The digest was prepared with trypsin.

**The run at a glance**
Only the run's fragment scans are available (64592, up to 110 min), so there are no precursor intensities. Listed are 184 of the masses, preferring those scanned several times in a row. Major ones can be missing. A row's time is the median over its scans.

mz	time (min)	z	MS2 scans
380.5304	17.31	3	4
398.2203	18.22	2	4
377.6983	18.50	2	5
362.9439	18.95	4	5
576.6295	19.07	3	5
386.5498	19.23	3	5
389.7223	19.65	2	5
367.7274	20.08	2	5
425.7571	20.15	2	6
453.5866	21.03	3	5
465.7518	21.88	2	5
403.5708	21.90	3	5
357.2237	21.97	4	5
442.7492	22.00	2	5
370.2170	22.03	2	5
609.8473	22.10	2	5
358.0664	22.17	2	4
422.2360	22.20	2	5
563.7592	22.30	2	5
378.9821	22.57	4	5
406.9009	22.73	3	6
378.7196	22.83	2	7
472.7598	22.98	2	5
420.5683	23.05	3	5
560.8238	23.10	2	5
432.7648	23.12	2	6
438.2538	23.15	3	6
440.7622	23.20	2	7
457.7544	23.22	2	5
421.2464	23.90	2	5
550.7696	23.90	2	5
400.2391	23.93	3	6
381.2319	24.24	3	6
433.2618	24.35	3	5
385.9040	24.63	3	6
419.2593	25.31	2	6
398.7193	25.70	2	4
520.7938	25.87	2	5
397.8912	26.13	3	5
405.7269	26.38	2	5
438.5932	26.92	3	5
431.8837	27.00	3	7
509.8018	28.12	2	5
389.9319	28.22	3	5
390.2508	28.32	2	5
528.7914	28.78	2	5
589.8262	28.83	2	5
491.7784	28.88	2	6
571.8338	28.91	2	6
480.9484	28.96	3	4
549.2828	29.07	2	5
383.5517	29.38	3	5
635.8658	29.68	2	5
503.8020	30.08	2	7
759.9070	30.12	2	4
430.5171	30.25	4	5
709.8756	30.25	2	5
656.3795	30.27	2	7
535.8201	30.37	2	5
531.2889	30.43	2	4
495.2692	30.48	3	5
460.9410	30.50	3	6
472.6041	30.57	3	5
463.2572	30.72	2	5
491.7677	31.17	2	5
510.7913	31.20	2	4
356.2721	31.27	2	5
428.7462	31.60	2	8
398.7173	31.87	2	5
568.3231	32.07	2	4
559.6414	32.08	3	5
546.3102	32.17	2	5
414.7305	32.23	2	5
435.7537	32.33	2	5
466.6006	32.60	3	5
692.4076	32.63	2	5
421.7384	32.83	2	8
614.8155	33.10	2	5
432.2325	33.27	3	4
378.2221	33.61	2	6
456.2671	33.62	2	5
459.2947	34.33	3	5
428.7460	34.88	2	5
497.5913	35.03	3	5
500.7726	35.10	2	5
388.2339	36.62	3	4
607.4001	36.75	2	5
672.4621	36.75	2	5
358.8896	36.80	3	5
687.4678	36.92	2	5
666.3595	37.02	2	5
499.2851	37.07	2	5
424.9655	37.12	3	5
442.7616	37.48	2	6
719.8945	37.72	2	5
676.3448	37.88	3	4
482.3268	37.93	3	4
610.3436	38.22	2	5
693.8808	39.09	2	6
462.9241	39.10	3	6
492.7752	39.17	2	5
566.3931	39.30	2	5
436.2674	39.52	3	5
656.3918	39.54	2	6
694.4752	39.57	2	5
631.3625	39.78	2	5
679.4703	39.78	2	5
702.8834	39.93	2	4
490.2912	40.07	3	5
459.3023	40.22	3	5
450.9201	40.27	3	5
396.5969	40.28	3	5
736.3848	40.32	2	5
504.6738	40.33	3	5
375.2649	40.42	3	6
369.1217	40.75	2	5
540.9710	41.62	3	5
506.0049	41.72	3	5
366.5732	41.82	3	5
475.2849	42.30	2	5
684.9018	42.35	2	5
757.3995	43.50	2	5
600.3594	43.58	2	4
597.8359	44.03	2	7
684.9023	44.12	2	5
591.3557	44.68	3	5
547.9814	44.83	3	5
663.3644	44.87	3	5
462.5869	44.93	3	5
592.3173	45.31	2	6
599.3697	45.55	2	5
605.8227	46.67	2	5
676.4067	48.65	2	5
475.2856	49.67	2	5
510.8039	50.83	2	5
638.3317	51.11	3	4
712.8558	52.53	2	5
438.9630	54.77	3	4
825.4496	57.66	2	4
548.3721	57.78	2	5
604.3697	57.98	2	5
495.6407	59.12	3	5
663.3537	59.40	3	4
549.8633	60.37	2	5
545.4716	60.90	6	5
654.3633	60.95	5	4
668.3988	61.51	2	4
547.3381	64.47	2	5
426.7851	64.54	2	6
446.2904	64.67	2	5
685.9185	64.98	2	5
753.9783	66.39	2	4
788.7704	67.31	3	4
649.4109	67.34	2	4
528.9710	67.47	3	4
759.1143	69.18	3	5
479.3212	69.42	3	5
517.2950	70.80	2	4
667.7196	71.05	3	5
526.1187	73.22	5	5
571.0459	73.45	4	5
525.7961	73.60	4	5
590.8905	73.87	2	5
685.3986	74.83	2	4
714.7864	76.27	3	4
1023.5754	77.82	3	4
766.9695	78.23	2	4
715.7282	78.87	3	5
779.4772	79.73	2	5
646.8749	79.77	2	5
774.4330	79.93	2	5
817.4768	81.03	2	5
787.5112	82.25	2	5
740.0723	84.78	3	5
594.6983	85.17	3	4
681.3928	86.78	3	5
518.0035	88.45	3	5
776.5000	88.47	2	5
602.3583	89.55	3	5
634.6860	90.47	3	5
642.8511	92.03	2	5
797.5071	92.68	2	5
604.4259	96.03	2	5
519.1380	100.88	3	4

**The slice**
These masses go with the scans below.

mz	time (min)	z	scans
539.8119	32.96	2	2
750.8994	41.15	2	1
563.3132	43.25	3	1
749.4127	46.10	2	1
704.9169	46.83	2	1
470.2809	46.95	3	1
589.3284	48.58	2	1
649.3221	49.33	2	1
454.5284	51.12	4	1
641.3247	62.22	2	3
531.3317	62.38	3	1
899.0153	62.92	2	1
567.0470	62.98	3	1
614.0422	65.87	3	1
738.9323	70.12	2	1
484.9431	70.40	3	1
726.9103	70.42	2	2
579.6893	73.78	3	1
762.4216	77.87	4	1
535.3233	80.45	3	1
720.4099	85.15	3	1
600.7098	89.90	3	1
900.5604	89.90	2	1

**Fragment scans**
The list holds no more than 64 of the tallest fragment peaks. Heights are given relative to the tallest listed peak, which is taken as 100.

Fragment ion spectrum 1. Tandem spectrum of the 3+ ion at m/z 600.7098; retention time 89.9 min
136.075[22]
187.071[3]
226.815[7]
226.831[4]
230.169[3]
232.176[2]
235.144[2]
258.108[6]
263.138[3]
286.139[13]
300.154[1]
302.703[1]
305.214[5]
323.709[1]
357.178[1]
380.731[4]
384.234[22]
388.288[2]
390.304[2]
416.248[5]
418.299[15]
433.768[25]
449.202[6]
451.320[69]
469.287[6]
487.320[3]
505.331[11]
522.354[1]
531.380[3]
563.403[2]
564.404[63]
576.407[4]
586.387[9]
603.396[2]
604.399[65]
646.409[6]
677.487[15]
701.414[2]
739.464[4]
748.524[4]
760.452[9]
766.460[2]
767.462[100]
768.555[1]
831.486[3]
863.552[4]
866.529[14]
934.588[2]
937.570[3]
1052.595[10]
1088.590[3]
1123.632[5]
Rank 1: (+304.21)-ISVYVADALLK(+304.21)
Probability correct: 0.99
Identified fragments:
m/z 451.320: y1
m/z 564.404: y2
m/z 677.487: y3
m/z 748.524: y4
m/z 863.552: y5
m/z 934.588: y6
m/z 418.299: b1
m/z 505.331: b2
m/z 604.399: b3
m/z 767.462: b4
m/z 866.529: b5
m/z 937.570: b6
m/z 1052.595: b7
m/z 1123.632: b8
m/z 487.320: b2-H2O
m/z 586.387: b3-H2O
m/z 390.304: a1
m/z 576.407: a3
m/z 739.464: a4
m/z 187.071: AD internal
m/z 235.144: VY-CO internal
m/z 258.108: ADA internal
m/z 263.138: VY internal
m/z 286.139: VAD internal
m/z 300.154: DAL internal
m/z 357.178: VADA internal
m/z 449.202: YVAD internal
m/z 136.075: imm Y
m/z 305.214: whole tag

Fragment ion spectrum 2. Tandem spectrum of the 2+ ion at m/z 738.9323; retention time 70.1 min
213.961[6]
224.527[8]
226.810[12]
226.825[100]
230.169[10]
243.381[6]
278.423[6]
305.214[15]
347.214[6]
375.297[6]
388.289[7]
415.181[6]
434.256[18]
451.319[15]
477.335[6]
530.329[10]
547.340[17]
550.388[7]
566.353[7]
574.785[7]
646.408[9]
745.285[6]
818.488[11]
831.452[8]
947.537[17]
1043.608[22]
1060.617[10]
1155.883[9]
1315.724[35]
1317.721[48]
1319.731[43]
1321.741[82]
Rank 1: (+304.21)-EIVTAELIER
Probability correct: 0.90
Identified fragments:
m/z 530.329: y4
m/z 831.452: y7
m/z 1043.608: y9
m/z 434.256: b1
m/z 547.340: b2
m/z 646.408: b3
m/z 818.488: b5
m/z 947.537: b6
m/z 1060.617: b7
m/z 305.214: whole tag

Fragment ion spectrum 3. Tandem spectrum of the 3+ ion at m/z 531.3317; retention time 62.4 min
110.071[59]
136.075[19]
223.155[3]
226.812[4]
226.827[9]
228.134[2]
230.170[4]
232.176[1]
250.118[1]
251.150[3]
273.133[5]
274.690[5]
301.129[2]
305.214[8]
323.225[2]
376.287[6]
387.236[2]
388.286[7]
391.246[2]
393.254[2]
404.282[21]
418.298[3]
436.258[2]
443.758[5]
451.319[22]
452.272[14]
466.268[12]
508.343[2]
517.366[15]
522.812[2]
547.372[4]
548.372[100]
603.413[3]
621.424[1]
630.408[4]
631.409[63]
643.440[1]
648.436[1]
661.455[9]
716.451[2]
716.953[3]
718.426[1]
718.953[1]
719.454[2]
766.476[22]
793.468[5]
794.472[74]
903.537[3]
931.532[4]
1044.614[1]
Rank 1: (+304.21)-VINYHLPK(+304.21)
Probability correct: 0.99
Identified fragments:
m/z 451.319: y1
m/z 548.372: y2
m/z 274.690: y2^2+
m/z 661.455: y3
m/z 404.282: b1
m/z 517.366: b2
m/z 631.409: b3
m/z 794.472: b4
m/z 931.532: b5
m/z 466.268: b5^2+
m/z 1044.614: b6
m/z 522.812: b6^2+
m/z 391.246: y4-NH3^2+
m/z 376.287: a1
m/z 603.413: a3
m/z 766.476: a4
m/z 903.537: a5
m/z 223.155: HL-CO internal
m/z 228.134: IN internal
m/z 251.150: HL internal
m/z 273.133: YH-CO internal
m/z 301.129: YH internal
m/z 110.071: imm H
m/z 136.075: imm Y
m/z 305.214: whole tag

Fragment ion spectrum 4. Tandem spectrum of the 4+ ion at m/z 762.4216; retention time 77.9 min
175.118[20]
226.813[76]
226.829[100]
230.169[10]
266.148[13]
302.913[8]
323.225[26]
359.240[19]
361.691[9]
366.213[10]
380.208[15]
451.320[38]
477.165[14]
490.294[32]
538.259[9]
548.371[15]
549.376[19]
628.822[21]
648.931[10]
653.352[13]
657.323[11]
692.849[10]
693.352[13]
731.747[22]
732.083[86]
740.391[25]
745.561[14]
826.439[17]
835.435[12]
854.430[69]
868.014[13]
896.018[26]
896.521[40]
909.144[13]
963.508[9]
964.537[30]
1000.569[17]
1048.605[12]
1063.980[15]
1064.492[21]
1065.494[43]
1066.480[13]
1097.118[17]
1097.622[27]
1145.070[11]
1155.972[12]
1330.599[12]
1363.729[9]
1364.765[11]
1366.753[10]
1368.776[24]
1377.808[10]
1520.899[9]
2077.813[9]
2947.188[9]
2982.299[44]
Rank 1: unassigned

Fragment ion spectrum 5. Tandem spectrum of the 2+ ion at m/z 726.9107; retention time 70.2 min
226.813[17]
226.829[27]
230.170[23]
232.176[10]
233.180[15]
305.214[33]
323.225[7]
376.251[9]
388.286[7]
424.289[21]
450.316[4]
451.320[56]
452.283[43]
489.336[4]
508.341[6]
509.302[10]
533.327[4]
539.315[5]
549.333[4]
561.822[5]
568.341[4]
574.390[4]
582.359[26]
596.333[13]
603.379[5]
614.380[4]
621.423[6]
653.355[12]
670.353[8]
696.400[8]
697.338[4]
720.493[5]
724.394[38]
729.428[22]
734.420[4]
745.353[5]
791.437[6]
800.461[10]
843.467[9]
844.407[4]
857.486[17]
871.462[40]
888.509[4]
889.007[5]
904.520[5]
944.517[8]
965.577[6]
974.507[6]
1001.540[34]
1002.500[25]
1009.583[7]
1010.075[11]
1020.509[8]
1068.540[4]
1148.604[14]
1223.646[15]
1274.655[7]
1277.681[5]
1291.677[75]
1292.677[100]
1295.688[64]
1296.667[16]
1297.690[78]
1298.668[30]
Rank 1: (+304.21)-FGSGAFMK(+304.21)
Probability correct: 0.99
Identified fragments:
m/z 451.320: y1
m/z 582.359: y2
m/z 729.428: y3
m/z 800.461: y4
m/z 857.486: y5
m/z 944.517: y6
m/z 1001.540: y7
m/z 452.283: b1
m/z 509.302: b2
m/z 596.333: b3
m/z 653.355: b4
m/z 724.394: b5
m/z 871.462: b6
m/z 1002.500: b7
m/z 424.289: a1
m/z 568.341: a3
m/z 696.400: a5
m/z 843.467: a6
m/z 974.507: a7
m/z 305.214: whole tag

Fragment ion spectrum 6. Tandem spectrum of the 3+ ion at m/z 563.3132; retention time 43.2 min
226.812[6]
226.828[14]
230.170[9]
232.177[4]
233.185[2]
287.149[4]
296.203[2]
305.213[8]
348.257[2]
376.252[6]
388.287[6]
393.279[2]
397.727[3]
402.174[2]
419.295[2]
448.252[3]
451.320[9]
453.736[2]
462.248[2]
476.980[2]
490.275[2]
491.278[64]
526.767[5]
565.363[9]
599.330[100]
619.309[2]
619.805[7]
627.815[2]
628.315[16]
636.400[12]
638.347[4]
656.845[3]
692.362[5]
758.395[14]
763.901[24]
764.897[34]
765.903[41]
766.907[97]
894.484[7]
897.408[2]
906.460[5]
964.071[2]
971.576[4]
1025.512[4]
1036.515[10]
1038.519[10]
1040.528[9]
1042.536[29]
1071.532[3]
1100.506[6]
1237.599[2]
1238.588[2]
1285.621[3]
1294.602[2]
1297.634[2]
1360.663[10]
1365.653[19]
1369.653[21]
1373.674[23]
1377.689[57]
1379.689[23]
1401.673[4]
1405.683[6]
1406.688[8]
Rank 1: (+304.21)-ADFREEANK(+304.21)
Probability correct: 0.99
Identified fragments:
m/z 451.320: y1
m/z 565.363: y2
m/z 636.400: y3
m/z 894.484: y5
m/z 599.330: y7^2+
m/z 656.845: y8^2+
m/z 376.252: b1
m/z 491.278: b2
m/z 638.347: b3
m/z 397.727: b4^2+
m/z 462.248: b5^2+
m/z 526.767: b6^2+
m/z 619.309: b8^2+
m/z 906.460: b5-NH3
m/z 453.736: b5-NH3^2+
m/z 348.257: a1
m/z 305.213: whole tag

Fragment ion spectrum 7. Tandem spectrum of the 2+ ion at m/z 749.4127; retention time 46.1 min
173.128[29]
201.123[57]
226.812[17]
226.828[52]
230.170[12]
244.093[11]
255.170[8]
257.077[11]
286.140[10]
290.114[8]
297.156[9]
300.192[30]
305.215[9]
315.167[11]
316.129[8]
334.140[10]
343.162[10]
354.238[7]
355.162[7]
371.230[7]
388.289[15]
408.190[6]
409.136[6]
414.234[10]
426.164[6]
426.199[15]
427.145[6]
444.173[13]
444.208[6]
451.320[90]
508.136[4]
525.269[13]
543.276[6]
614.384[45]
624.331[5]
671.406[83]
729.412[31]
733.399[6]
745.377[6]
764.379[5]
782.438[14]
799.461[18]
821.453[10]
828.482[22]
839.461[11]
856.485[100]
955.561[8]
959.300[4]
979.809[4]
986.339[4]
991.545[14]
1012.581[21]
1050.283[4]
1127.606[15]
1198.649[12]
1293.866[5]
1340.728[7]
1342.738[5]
Rank 1: TVVADGVGQGYK(+304.21)
Probability correct: 0.99
Identified fragments:
m/z 451.320: y1
m/z 614.384: y2
m/z 671.406: y3
m/z 799.461: y4
m/z 856.485: y5
m/z 955.561: y6
m/z 1012.581: y7
m/z 1127.606: y8
m/z 1198.649: y9
m/z 201.123: b2
m/z 300.192: b3
m/z 371.230: b4
m/z 543.276: b6
m/z 782.438: y4-NH3
m/z 839.461: y5-NH3
m/z 525.269: b6-H2O
m/z 624.331: b7-H2O
m/z 173.128: a2
m/z 244.093: ADG internal
m/z 286.140: VAD internal
m/z 343.162: VADG internal
m/z 305.215: whole tag

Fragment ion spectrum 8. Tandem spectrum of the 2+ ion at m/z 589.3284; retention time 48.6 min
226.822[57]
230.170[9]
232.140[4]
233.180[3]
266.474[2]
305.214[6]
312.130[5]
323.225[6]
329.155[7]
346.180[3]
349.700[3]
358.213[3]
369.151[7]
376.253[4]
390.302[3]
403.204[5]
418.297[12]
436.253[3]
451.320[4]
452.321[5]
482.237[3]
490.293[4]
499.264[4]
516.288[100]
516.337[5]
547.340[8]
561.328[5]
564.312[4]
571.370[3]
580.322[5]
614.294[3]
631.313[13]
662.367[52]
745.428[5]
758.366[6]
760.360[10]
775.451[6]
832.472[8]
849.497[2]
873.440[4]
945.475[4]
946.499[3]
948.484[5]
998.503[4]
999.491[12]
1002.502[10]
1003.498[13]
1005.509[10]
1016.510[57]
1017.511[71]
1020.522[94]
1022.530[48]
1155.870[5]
Rank 1: (+304.21)-IEDLGNGR
Probability correct: 0.99
Identified fragments:
m/z 232.140: y2
m/z 346.180: y3
m/z 403.204: y4
m/z 516.288: y5
m/z 631.313: y6
m/z 760.360: y7
m/z 418.297: b1
m/z 547.340: b2
m/z 662.367: b3
m/z 775.451: b4
m/z 832.472: b5
m/z 329.155: y3-NH3
m/z 499.264: y5-NH3
m/z 614.294: y6-NH3
m/z 390.302: a1
m/z 580.322: precursor-H2O^2+
m/z 305.214: whole tag

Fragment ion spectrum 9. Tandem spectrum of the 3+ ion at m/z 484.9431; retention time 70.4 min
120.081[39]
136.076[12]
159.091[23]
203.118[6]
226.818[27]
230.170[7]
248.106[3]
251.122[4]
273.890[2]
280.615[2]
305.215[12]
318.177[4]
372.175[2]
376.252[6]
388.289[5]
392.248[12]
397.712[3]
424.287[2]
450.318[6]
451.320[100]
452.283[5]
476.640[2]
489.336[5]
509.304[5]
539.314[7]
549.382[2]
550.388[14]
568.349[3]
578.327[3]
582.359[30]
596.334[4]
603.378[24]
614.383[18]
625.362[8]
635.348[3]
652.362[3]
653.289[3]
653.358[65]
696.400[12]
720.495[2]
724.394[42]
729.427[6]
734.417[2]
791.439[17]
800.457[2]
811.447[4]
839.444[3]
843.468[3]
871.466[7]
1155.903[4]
The same neutral mass as scan 5, at another charge and at about the same time. Shared peaks include scan 5's b2, b3, b4, b5, b6, y1, y2 and y3.
Rank 1: (+304.21)-FGSGAFMK(+304.21)
Probability correct: 0.99
Identified fragments:
m/z 451.320: y1
m/z 582.359: y2
m/z 729.427: y3
m/z 452.283: b1
m/z 509.304: b2
m/z 596.334: b3
m/z 653.358: b4
m/z 724.394: b5
m/z 871.466: b6
m/z 578.327: b3-H2O
m/z 635.348: b4-H2O
m/z 424.287: a1
m/z 625.362: a4
m/z 696.400: a5
m/z 843.468: a6
m/z 120.081: imm F
m/z 305.215: whole tag
Probable second peptide in the scan: (+304.21)-AINMGLVK(+304.21) (3+), giving b2 489.336, y2 550.388, b3 603.378, y4 720.495, b4 734.417, b5 791.439

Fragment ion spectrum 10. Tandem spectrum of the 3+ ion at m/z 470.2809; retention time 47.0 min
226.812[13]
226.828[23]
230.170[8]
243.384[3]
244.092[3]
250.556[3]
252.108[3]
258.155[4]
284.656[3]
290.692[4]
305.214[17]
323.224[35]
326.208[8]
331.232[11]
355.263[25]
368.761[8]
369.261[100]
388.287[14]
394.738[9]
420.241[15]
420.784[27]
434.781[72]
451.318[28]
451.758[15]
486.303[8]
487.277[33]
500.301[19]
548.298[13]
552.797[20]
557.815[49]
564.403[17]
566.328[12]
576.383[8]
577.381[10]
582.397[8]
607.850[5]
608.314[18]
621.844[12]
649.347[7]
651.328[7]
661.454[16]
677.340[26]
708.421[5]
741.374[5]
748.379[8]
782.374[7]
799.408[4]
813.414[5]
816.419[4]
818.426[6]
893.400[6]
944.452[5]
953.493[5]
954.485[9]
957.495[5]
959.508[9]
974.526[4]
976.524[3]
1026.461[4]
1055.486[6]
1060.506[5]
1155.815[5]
Rank 1: (+304.21)-DQEAPLK(+304.21)
Probability correct: 0.99
Identified fragments:
m/z 451.318: y1
m/z 564.403: y2
m/z 661.454: y3
m/z 331.232: y3^2+
m/z 420.241: b1
m/z 548.298: b2
m/z 677.340: b3
m/z 748.379: b4
m/z 649.347: a3
m/z 305.214: whole tag

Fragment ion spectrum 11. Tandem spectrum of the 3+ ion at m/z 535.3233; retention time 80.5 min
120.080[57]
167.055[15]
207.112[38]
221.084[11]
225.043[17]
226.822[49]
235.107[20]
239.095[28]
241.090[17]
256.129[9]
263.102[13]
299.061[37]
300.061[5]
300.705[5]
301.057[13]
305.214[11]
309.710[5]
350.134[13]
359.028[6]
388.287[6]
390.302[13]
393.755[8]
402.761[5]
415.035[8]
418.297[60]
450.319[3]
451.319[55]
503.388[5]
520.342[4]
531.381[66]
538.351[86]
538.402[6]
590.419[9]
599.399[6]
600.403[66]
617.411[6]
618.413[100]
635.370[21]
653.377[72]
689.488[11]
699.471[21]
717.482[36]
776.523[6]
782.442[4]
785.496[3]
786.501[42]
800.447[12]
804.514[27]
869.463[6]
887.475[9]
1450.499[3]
Rank 1: (+304.21)-LLSVSFDSK(+304.21)
Probability correct: 0.99
Identified fragments:
m/z 451.319: y1
m/z 538.351: y2
m/z 653.377: y3
m/z 800.447: y4
m/z 887.475: y5
m/z 418.297: b1
m/z 531.381: b2
m/z 618.413: b3
m/z 717.482: b4
m/z 804.514: b5
m/z 520.342: y2-H2O
m/z 635.370: y3-H2O
m/z 782.442: y4-H2O
m/z 869.463: y5-H2O
m/z 600.403: b3-H2O
m/z 699.471: b4-H2O
m/z 786.501: b5-H2O
m/z 390.302: a1
m/z 503.388: a2
m/z 590.419: a3
m/z 689.488: a4
m/z 776.523: a5
m/z 207.112: SF-CO internal
m/z 235.107: SF internal
m/z 263.102: FD internal
m/z 350.134: SFD internal
m/z 120.080: imm F
m/z 305.214: whole tag

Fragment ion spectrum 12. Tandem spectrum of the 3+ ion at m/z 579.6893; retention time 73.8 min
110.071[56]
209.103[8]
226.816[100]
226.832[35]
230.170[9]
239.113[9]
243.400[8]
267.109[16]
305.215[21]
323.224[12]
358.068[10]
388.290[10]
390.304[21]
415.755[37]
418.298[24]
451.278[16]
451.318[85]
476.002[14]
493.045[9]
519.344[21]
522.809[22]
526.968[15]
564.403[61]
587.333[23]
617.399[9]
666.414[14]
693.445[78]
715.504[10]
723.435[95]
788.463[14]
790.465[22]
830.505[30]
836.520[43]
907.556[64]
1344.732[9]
Rank 1: (+304.21)-ITFGIAHELK(+304.21)
Probability correct: 0.99
Identified fragments:
m/z 451.318: y1
m/z 564.403: y2
m/z 693.445: y3
m/z 830.505: y4
m/z 415.755: y4^2+
m/z 451.278: y5^2+
m/z 418.298: b1
m/z 519.344: b2
m/z 666.414: b3
m/z 723.435: b4
m/z 836.520: b5
m/z 907.556: b6
m/z 522.809: b7^2+
m/z 587.333: b8^2+
m/z 390.304: a1
m/z 209.103: AH internal
m/z 239.113: HE-CO internal
m/z 267.109: HE internal
m/z 110.071: imm H
m/z 305.215: whole tag

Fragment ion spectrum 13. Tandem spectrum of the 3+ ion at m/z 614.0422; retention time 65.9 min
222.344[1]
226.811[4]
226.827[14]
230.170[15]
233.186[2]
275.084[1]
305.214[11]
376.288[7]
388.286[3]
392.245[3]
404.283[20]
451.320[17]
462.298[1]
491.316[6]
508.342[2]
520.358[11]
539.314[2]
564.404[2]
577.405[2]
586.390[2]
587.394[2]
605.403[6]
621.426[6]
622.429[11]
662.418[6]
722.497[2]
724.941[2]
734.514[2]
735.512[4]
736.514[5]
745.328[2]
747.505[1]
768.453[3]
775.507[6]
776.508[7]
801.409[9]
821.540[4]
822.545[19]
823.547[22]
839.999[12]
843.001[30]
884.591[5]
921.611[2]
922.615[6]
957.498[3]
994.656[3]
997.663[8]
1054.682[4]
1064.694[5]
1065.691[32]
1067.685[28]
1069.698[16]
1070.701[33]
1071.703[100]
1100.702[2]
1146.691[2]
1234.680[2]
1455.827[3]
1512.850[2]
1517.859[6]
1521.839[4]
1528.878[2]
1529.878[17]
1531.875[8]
Rank 1: (+304.21)-SFFDGVK(+304.21)K(+304.21)
Probability correct: 0.90
Identified fragments:
m/z 451.320: y1
m/z 520.358: y4^2+
m/z 724.941: y7^2+
m/z 392.245: b1
m/z 539.314: b2
m/z 801.409: b4
m/z 957.498: b6
m/z 305.214: whole tag

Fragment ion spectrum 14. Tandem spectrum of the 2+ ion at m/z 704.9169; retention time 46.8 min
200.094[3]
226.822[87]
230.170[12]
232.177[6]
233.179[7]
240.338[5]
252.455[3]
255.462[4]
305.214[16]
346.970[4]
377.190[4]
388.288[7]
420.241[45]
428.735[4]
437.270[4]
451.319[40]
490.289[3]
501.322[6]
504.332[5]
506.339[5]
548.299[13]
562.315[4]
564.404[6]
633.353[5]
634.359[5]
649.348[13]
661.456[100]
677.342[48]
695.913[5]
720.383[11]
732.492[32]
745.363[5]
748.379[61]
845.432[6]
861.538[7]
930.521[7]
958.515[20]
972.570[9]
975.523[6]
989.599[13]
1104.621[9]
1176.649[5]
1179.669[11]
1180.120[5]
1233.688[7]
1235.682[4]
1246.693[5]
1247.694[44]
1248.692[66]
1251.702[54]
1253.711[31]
The same neutral mass as scan 10, in a different charge state and at about the same time. The peaks in common include that scan's b1, b2, b3, b4, y1, y2 and y3.
Rank 1: (+304.21)-DQEAPLK(+304.21)
Probability correct: 0.99
Identified fragments:
m/z 451.319: y1
m/z 564.404: y2
m/z 661.456: y3
m/z 732.492: y4
m/z 861.538: y5
m/z 989.599: y6
m/z 420.241: b1
m/z 548.299: b2
m/z 677.342: b3
m/z 748.379: b4
m/z 845.432: b5
m/z 958.515: b6
m/z 972.570: y6-NH3
m/z 649.348: a3
m/z 720.383: a4
m/z 930.521: a6
m/z 695.913: precursor-H2O^2+
m/z 305.214: whole tag

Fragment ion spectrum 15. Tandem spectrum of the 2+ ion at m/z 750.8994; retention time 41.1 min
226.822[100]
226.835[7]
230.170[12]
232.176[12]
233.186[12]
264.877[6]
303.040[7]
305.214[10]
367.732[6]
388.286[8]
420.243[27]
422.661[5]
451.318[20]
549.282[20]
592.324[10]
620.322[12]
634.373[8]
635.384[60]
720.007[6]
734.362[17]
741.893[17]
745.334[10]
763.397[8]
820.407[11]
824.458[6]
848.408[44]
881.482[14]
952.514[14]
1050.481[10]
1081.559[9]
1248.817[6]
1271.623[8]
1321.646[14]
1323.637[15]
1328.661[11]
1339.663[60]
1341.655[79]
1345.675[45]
Rank 1: (+304.21)-DEAGGNW(+15.99)K(+304.21)
Probability correct: 0.90
Identified fragments:
m/z 451.318: y1
m/z 824.458: y4
m/z 881.482: y5
m/z 952.514: y6
m/z 1081.559: y7
m/z 420.243: b1
m/z 549.282: b2
m/z 620.322: b3
m/z 734.362: b5
m/z 848.408: b6
m/z 1050.481: b7
m/z 635.384: y2-H2O
m/z 592.324: a3
m/z 820.407: a6
m/z 741.893: precursor-H2O^2+
m/z 305.214: whole tag

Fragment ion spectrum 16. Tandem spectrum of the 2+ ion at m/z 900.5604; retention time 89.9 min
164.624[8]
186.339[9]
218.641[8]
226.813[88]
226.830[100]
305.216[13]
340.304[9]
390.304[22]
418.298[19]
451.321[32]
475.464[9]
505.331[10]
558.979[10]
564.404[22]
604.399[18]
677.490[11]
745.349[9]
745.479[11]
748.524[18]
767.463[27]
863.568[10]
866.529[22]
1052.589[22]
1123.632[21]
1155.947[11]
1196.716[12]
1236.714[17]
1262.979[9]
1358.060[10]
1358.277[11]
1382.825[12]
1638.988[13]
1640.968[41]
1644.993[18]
Same neutral mass as scan 1, in a different charge state and at about the same time. The peaks in common include that scan's b4, b5, b7, b8, y1, y2, y3 and y4.
Rank 1: (+304.21)-ISVYVADALLK(+304.21)
Probability correct: 0.99
Identified fragments:
m/z 451.321: y1
m/z 564.404: y2
m/z 677.490: y3
m/z 748.524: y4
m/z 1196.716: y8
m/z 1382.825: y10
m/z 418.298: b1
m/z 505.331: b2
m/z 604.399: b3
m/z 767.463: b4
m/z 866.529: b5
m/z 1052.589: b7
m/z 1123.632: b8
m/z 1236.714: b9
m/z 390.304: a1
m/z 305.216: whole tag

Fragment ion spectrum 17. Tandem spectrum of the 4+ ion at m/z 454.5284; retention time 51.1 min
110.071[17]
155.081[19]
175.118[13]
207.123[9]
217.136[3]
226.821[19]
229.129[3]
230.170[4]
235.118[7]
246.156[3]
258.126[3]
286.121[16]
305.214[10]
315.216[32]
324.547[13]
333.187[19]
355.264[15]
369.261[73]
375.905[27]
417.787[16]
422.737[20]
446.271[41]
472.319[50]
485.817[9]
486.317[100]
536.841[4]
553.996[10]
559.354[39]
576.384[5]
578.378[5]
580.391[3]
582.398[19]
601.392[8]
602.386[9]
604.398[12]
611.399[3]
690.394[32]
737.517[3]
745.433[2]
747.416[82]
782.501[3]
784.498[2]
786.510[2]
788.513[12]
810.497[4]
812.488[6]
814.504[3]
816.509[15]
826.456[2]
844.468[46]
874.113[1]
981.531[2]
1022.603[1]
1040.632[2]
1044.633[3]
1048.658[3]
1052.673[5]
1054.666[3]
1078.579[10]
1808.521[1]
Rank 1: (+304.21)-K(+304.21)PHPGMLLSAR
Probability correct: 0.85
Could also be: (+304.21)-K(+304.21)PHPGMLISAR 0.10
Leucine and isoleucine cannot be told apart here.
Identified fragments, assuming the first:
m/z 175.118: y1
m/z 246.156: y2
m/z 333.187: y3
m/z 446.271: y4
m/z 559.354: y5
m/z 690.394: y6
m/z 747.416: y7
m/z 844.468: y8
m/z 422.737: y8^2+
m/z 981.531: y9
m/z 1078.579: y10
m/z 737.517: b1
m/z 369.261: b1^2+
m/z 417.787: b2^2+
m/z 486.317: b3^2+
m/z 324.547: b3^3+
m/z 375.905: b5^3+
m/z 229.129: y2-NH3
m/z 826.456: y8-H2O
m/z 155.081: PG internal
m/z 207.123: PH-CO internal
m/z 235.118: PH internal
m/z 286.121: PGM internal
m/z 110.071: imm H
m/z 305.214: whole tag

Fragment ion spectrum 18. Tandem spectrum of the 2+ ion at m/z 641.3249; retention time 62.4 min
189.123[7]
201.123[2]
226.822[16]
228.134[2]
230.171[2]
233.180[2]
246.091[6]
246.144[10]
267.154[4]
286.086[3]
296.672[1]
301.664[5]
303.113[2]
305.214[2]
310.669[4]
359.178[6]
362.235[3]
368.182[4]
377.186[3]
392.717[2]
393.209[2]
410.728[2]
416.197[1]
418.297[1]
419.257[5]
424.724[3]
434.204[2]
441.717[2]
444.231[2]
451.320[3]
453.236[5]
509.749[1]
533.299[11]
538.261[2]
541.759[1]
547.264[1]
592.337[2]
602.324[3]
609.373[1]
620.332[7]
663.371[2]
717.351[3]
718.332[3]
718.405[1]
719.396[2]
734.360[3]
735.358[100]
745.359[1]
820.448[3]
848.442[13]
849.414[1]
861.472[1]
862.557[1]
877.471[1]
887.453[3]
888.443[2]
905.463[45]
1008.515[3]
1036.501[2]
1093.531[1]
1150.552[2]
Rank 1: (+304.21)-GGNSDIGMGGI
Probability correct: 0.99
Identified fragments:
m/z 189.123: y2
m/z 246.144: y3
m/z 377.186: y4
m/z 434.204: y5
m/z 362.235: b1
m/z 419.257: b2
m/z 533.299: b3
m/z 620.332: b4
m/z 735.358: b5
m/z 848.442: b6
m/z 905.463: b7
m/z 1036.501: b8
m/z 1093.531: b9
m/z 1150.552: b10
m/z 228.134: y3-H2O
m/z 602.324: b4-H2O
m/z 717.351: b5-H2O
m/z 718.332: b5-NH3
m/z 887.453: b7-H2O
m/z 888.443: b7-NH3
m/z 592.337: a4
m/z 820.448: a6
m/z 877.471: a7
m/z 1008.515: a8
m/z 246.091: GMG internal
m/z 303.113: GMGG internal
m/z 305.214: whole tag

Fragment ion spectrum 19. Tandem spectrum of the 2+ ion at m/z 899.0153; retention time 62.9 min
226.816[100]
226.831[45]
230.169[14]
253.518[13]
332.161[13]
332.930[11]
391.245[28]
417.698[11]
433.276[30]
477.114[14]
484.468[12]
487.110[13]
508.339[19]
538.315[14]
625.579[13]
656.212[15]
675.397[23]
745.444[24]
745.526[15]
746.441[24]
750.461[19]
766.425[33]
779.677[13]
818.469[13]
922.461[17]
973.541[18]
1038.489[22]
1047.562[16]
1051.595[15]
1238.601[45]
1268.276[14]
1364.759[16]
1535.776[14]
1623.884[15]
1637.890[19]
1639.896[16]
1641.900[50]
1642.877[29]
Rank 1: (+304.21)-QLEAATQ(+0.98)LEGK(+304.21)
Probability correct: 0.90
Identified fragments:
m/z 508.339: y2
m/z 750.461: y4
m/z 1051.595: y7
m/z 1364.759: y10
m/z 433.276: b1
m/z 675.397: b3
m/z 746.441: b4
m/z 1047.562: b7

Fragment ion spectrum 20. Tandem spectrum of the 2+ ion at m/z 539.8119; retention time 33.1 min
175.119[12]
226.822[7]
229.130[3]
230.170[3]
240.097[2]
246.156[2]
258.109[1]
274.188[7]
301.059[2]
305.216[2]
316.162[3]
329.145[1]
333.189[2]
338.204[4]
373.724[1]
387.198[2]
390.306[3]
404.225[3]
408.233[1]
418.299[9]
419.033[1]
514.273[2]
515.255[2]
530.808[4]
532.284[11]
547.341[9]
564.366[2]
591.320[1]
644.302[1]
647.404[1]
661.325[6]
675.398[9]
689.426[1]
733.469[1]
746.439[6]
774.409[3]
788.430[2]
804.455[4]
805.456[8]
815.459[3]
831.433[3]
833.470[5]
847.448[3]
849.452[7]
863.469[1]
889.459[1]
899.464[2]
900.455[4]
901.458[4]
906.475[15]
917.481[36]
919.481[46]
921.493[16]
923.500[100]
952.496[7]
Rank 1: (+304.21)-IEQASAR
Probability correct: 0.99
Identified fragments:
m/z 175.119: y1
m/z 246.156: y2
m/z 333.189: y3
m/z 404.225: y4
m/z 532.284: y5
m/z 661.325: y6
m/z 418.299: b1
m/z 547.341: b2
m/z 675.398: b3
m/z 746.439: b4
m/z 833.470: b5
m/z 229.130: y2-NH3
m/z 316.162: y3-NH3
m/z 387.198: y4-NH3
m/z 514.273: y5-H2O
m/z 515.255: y5-NH3
m/z 644.302: y6-NH3
m/z 815.459: b5-H2O
m/z 390.306: a1
m/z 647.404: a3
m/z 530.808: precursor-H2O^2+
m/z 329.145: EQA internal
m/z 305.216: whole tag

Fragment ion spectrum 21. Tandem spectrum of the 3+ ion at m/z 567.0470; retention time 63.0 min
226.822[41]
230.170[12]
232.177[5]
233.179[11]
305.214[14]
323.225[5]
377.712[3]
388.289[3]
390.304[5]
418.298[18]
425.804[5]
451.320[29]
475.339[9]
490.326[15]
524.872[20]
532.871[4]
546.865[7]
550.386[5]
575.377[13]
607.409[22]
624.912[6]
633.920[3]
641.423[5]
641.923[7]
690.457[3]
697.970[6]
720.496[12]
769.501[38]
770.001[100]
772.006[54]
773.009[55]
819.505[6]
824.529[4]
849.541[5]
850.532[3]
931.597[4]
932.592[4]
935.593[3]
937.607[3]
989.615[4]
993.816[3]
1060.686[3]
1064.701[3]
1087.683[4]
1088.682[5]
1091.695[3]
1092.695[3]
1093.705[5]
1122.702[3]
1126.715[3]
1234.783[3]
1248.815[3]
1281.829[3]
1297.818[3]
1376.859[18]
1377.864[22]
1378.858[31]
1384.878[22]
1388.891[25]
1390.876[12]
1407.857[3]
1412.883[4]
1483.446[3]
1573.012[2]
Rank 1: (+304.21)-LK(+304.21)ELGVK(+304.21)
Probability correct: 0.99
Identified fragments:
m/z 451.320: y1
m/z 550.386: y2
m/z 607.409: y3
m/z 720.496: y4
m/z 849.541: y5
m/z 1281.829: y6
m/z 641.423: y6^2+
m/z 418.298: b1
m/z 425.804: b2^2+
m/z 490.326: b3^2+
m/z 546.865: b4^2+
m/z 575.377: b5^2+
m/z 1248.815: b6
m/z 624.912: b6^2+
m/z 390.304: a1
m/z 305.214: whole tag
m/z 641.923: y6^2+ M+1

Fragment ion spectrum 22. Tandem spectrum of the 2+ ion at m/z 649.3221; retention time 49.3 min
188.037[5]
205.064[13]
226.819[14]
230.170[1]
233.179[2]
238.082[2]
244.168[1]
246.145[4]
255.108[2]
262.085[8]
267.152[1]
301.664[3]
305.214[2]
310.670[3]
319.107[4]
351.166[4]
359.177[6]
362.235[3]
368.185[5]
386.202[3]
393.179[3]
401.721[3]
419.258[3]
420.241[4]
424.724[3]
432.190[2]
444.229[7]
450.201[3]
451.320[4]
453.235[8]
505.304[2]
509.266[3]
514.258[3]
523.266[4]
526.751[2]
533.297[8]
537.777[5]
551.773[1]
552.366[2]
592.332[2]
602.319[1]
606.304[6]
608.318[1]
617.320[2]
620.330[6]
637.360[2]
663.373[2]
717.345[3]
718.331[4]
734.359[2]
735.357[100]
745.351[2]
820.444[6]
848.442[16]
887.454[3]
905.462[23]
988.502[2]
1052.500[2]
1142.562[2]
Compared with scan 18, the neutral mass is about 15.99 Da heavier. The peaks in common include that scan's b1, b2, b3, b4, b5, b6, b7 and y3. Shifted by that mass: scan 18's b8 to 1052.500, y4 to 393.179, y5 to 450.201.
Rank 1: (+304.21)-GGNSDIGM(+15.99)GGI
Probability correct: 0.99
Identified fragments:
m/z 246.145: y3
m/z 393.179: y4
m/z 450.201: y5
m/z 362.235: b1
m/z 419.258: b2
m/z 533.297: b3
m/z 620.330: b4
m/z 735.357: b5
m/z 848.442: b6
m/z 905.462: b7
m/z 1052.500: b8
m/z 386.202: y5-CH4SO
m/z 602.319: b4-H2O
m/z 717.345: b5-H2O
m/z 718.331: b5-NH3
m/z 887.454: b7-H2O
m/z 988.502: b8-CH4SO
m/z 505.304: a3
m/z 592.332: a4
m/z 820.444: a6
m/z 617.320: precursor-CH4SO^2+
m/z 205.064: GM(+15.99) internal
m/z 262.085: GM(+15.99)G internal
m/z 319.107: GM(+15.99)GG internal
m/z 305.214: whole tag

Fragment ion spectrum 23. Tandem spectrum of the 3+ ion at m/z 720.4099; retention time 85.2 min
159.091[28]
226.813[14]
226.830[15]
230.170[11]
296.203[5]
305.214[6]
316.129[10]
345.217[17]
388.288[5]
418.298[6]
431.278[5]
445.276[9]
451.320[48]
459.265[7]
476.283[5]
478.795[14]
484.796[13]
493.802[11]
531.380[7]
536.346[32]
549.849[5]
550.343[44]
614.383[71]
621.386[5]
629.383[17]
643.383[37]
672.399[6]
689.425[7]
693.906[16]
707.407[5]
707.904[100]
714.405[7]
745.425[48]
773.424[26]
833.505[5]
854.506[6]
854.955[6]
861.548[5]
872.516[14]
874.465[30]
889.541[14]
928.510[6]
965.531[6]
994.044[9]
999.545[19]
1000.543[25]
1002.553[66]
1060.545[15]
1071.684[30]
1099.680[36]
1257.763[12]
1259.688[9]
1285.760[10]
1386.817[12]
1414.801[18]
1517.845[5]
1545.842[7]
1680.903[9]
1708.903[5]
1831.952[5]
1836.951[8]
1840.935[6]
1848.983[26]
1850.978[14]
Rank 1: (+304.21)-LRDLSPLWEMYK(+304.21)
Probability correct: 0.99
Identified fragments:
m/z 451.320: y1
m/z 614.383: y2
m/z 745.425: y3
m/z 874.465: y4
m/z 1060.545: y5
m/z 418.298: b1
m/z 689.425: b3
m/z 345.217: b3^2+
m/z 889.541: b5
m/z 445.276: b5^2+
m/z 493.802: b6^2+
m/z 1099.680: b7
m/z 550.343: b7^2+
m/z 1285.760: b8
m/z 643.383: b8^2+
m/z 1414.801: b9
m/z 707.904: b9^2+
m/z 1545.842: b10
m/z 773.424: b10^2+
m/z 1708.903: b11
m/z 854.955: b11^2+
m/z 672.399: b3-NH3
m/z 872.516: b5-NH3
m/z 484.796: b6-H2O^2+
m/z 861.548: a5
m/z 1071.684: a7
m/z 1257.763: a8
m/z 1517.845: a10
m/z 1680.903: a11
m/z 714.405: precursor-H2O^3+
m/z 316.129: WE internal
m/z 159.091: imm W
m/z 305.214: whole tag

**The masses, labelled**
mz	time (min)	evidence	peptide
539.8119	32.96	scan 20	(+304.21)-IEQASAR
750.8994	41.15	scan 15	(+304.21)-DEAGGNW(+15.99)K(+304.21)
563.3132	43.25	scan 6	(+304.21)-ADFREEANK(+304.21)
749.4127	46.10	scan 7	TVVADGVGQGYK(+304.21)
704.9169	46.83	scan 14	(+304.21)-DQEAPLK(+304.21)
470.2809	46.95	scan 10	(+304.21)-DQEAPLK(+304.21)
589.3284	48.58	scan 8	(+304.21)-IEDLGNGR
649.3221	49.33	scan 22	(+304.21)-GGNSDIGM(+15.99)GGI
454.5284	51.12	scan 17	(+304.21)-K(+304.21)PHPGMLLSAR
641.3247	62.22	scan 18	(+304.21)-GGNSDIGMGGI
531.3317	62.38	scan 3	(+304.21)-VINYHLPK(+304.21)
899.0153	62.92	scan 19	(+304.21)-QLEAATQ(+0.98)LEGK(+304.21)
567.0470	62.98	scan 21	(+304.21)-LK(+304.21)ELGVK(+304.21)
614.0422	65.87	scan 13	(+304.21)-SFFDGVK(+304.21)K(+304.21)
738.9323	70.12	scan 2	(+304.21)-EIVTAELIER
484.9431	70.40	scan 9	(+304.21)-FGSGAFMK(+304.21)
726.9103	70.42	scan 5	(+304.21)-FGSGAFMK(+304.21)
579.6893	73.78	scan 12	(+304.21)-ITFGIAHELK(+304.21)
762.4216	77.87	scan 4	unlabelled
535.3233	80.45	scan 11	(+304.21)-LLSVSFDSK(+304.21)
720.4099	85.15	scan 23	(+304.21)-LRDLSPLWEMYK(+304.21)
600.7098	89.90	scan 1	(+304.21)-ISVYVADALLK(+304.21)
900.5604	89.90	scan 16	(+304.21)-ISVYVADALLK(+304.21)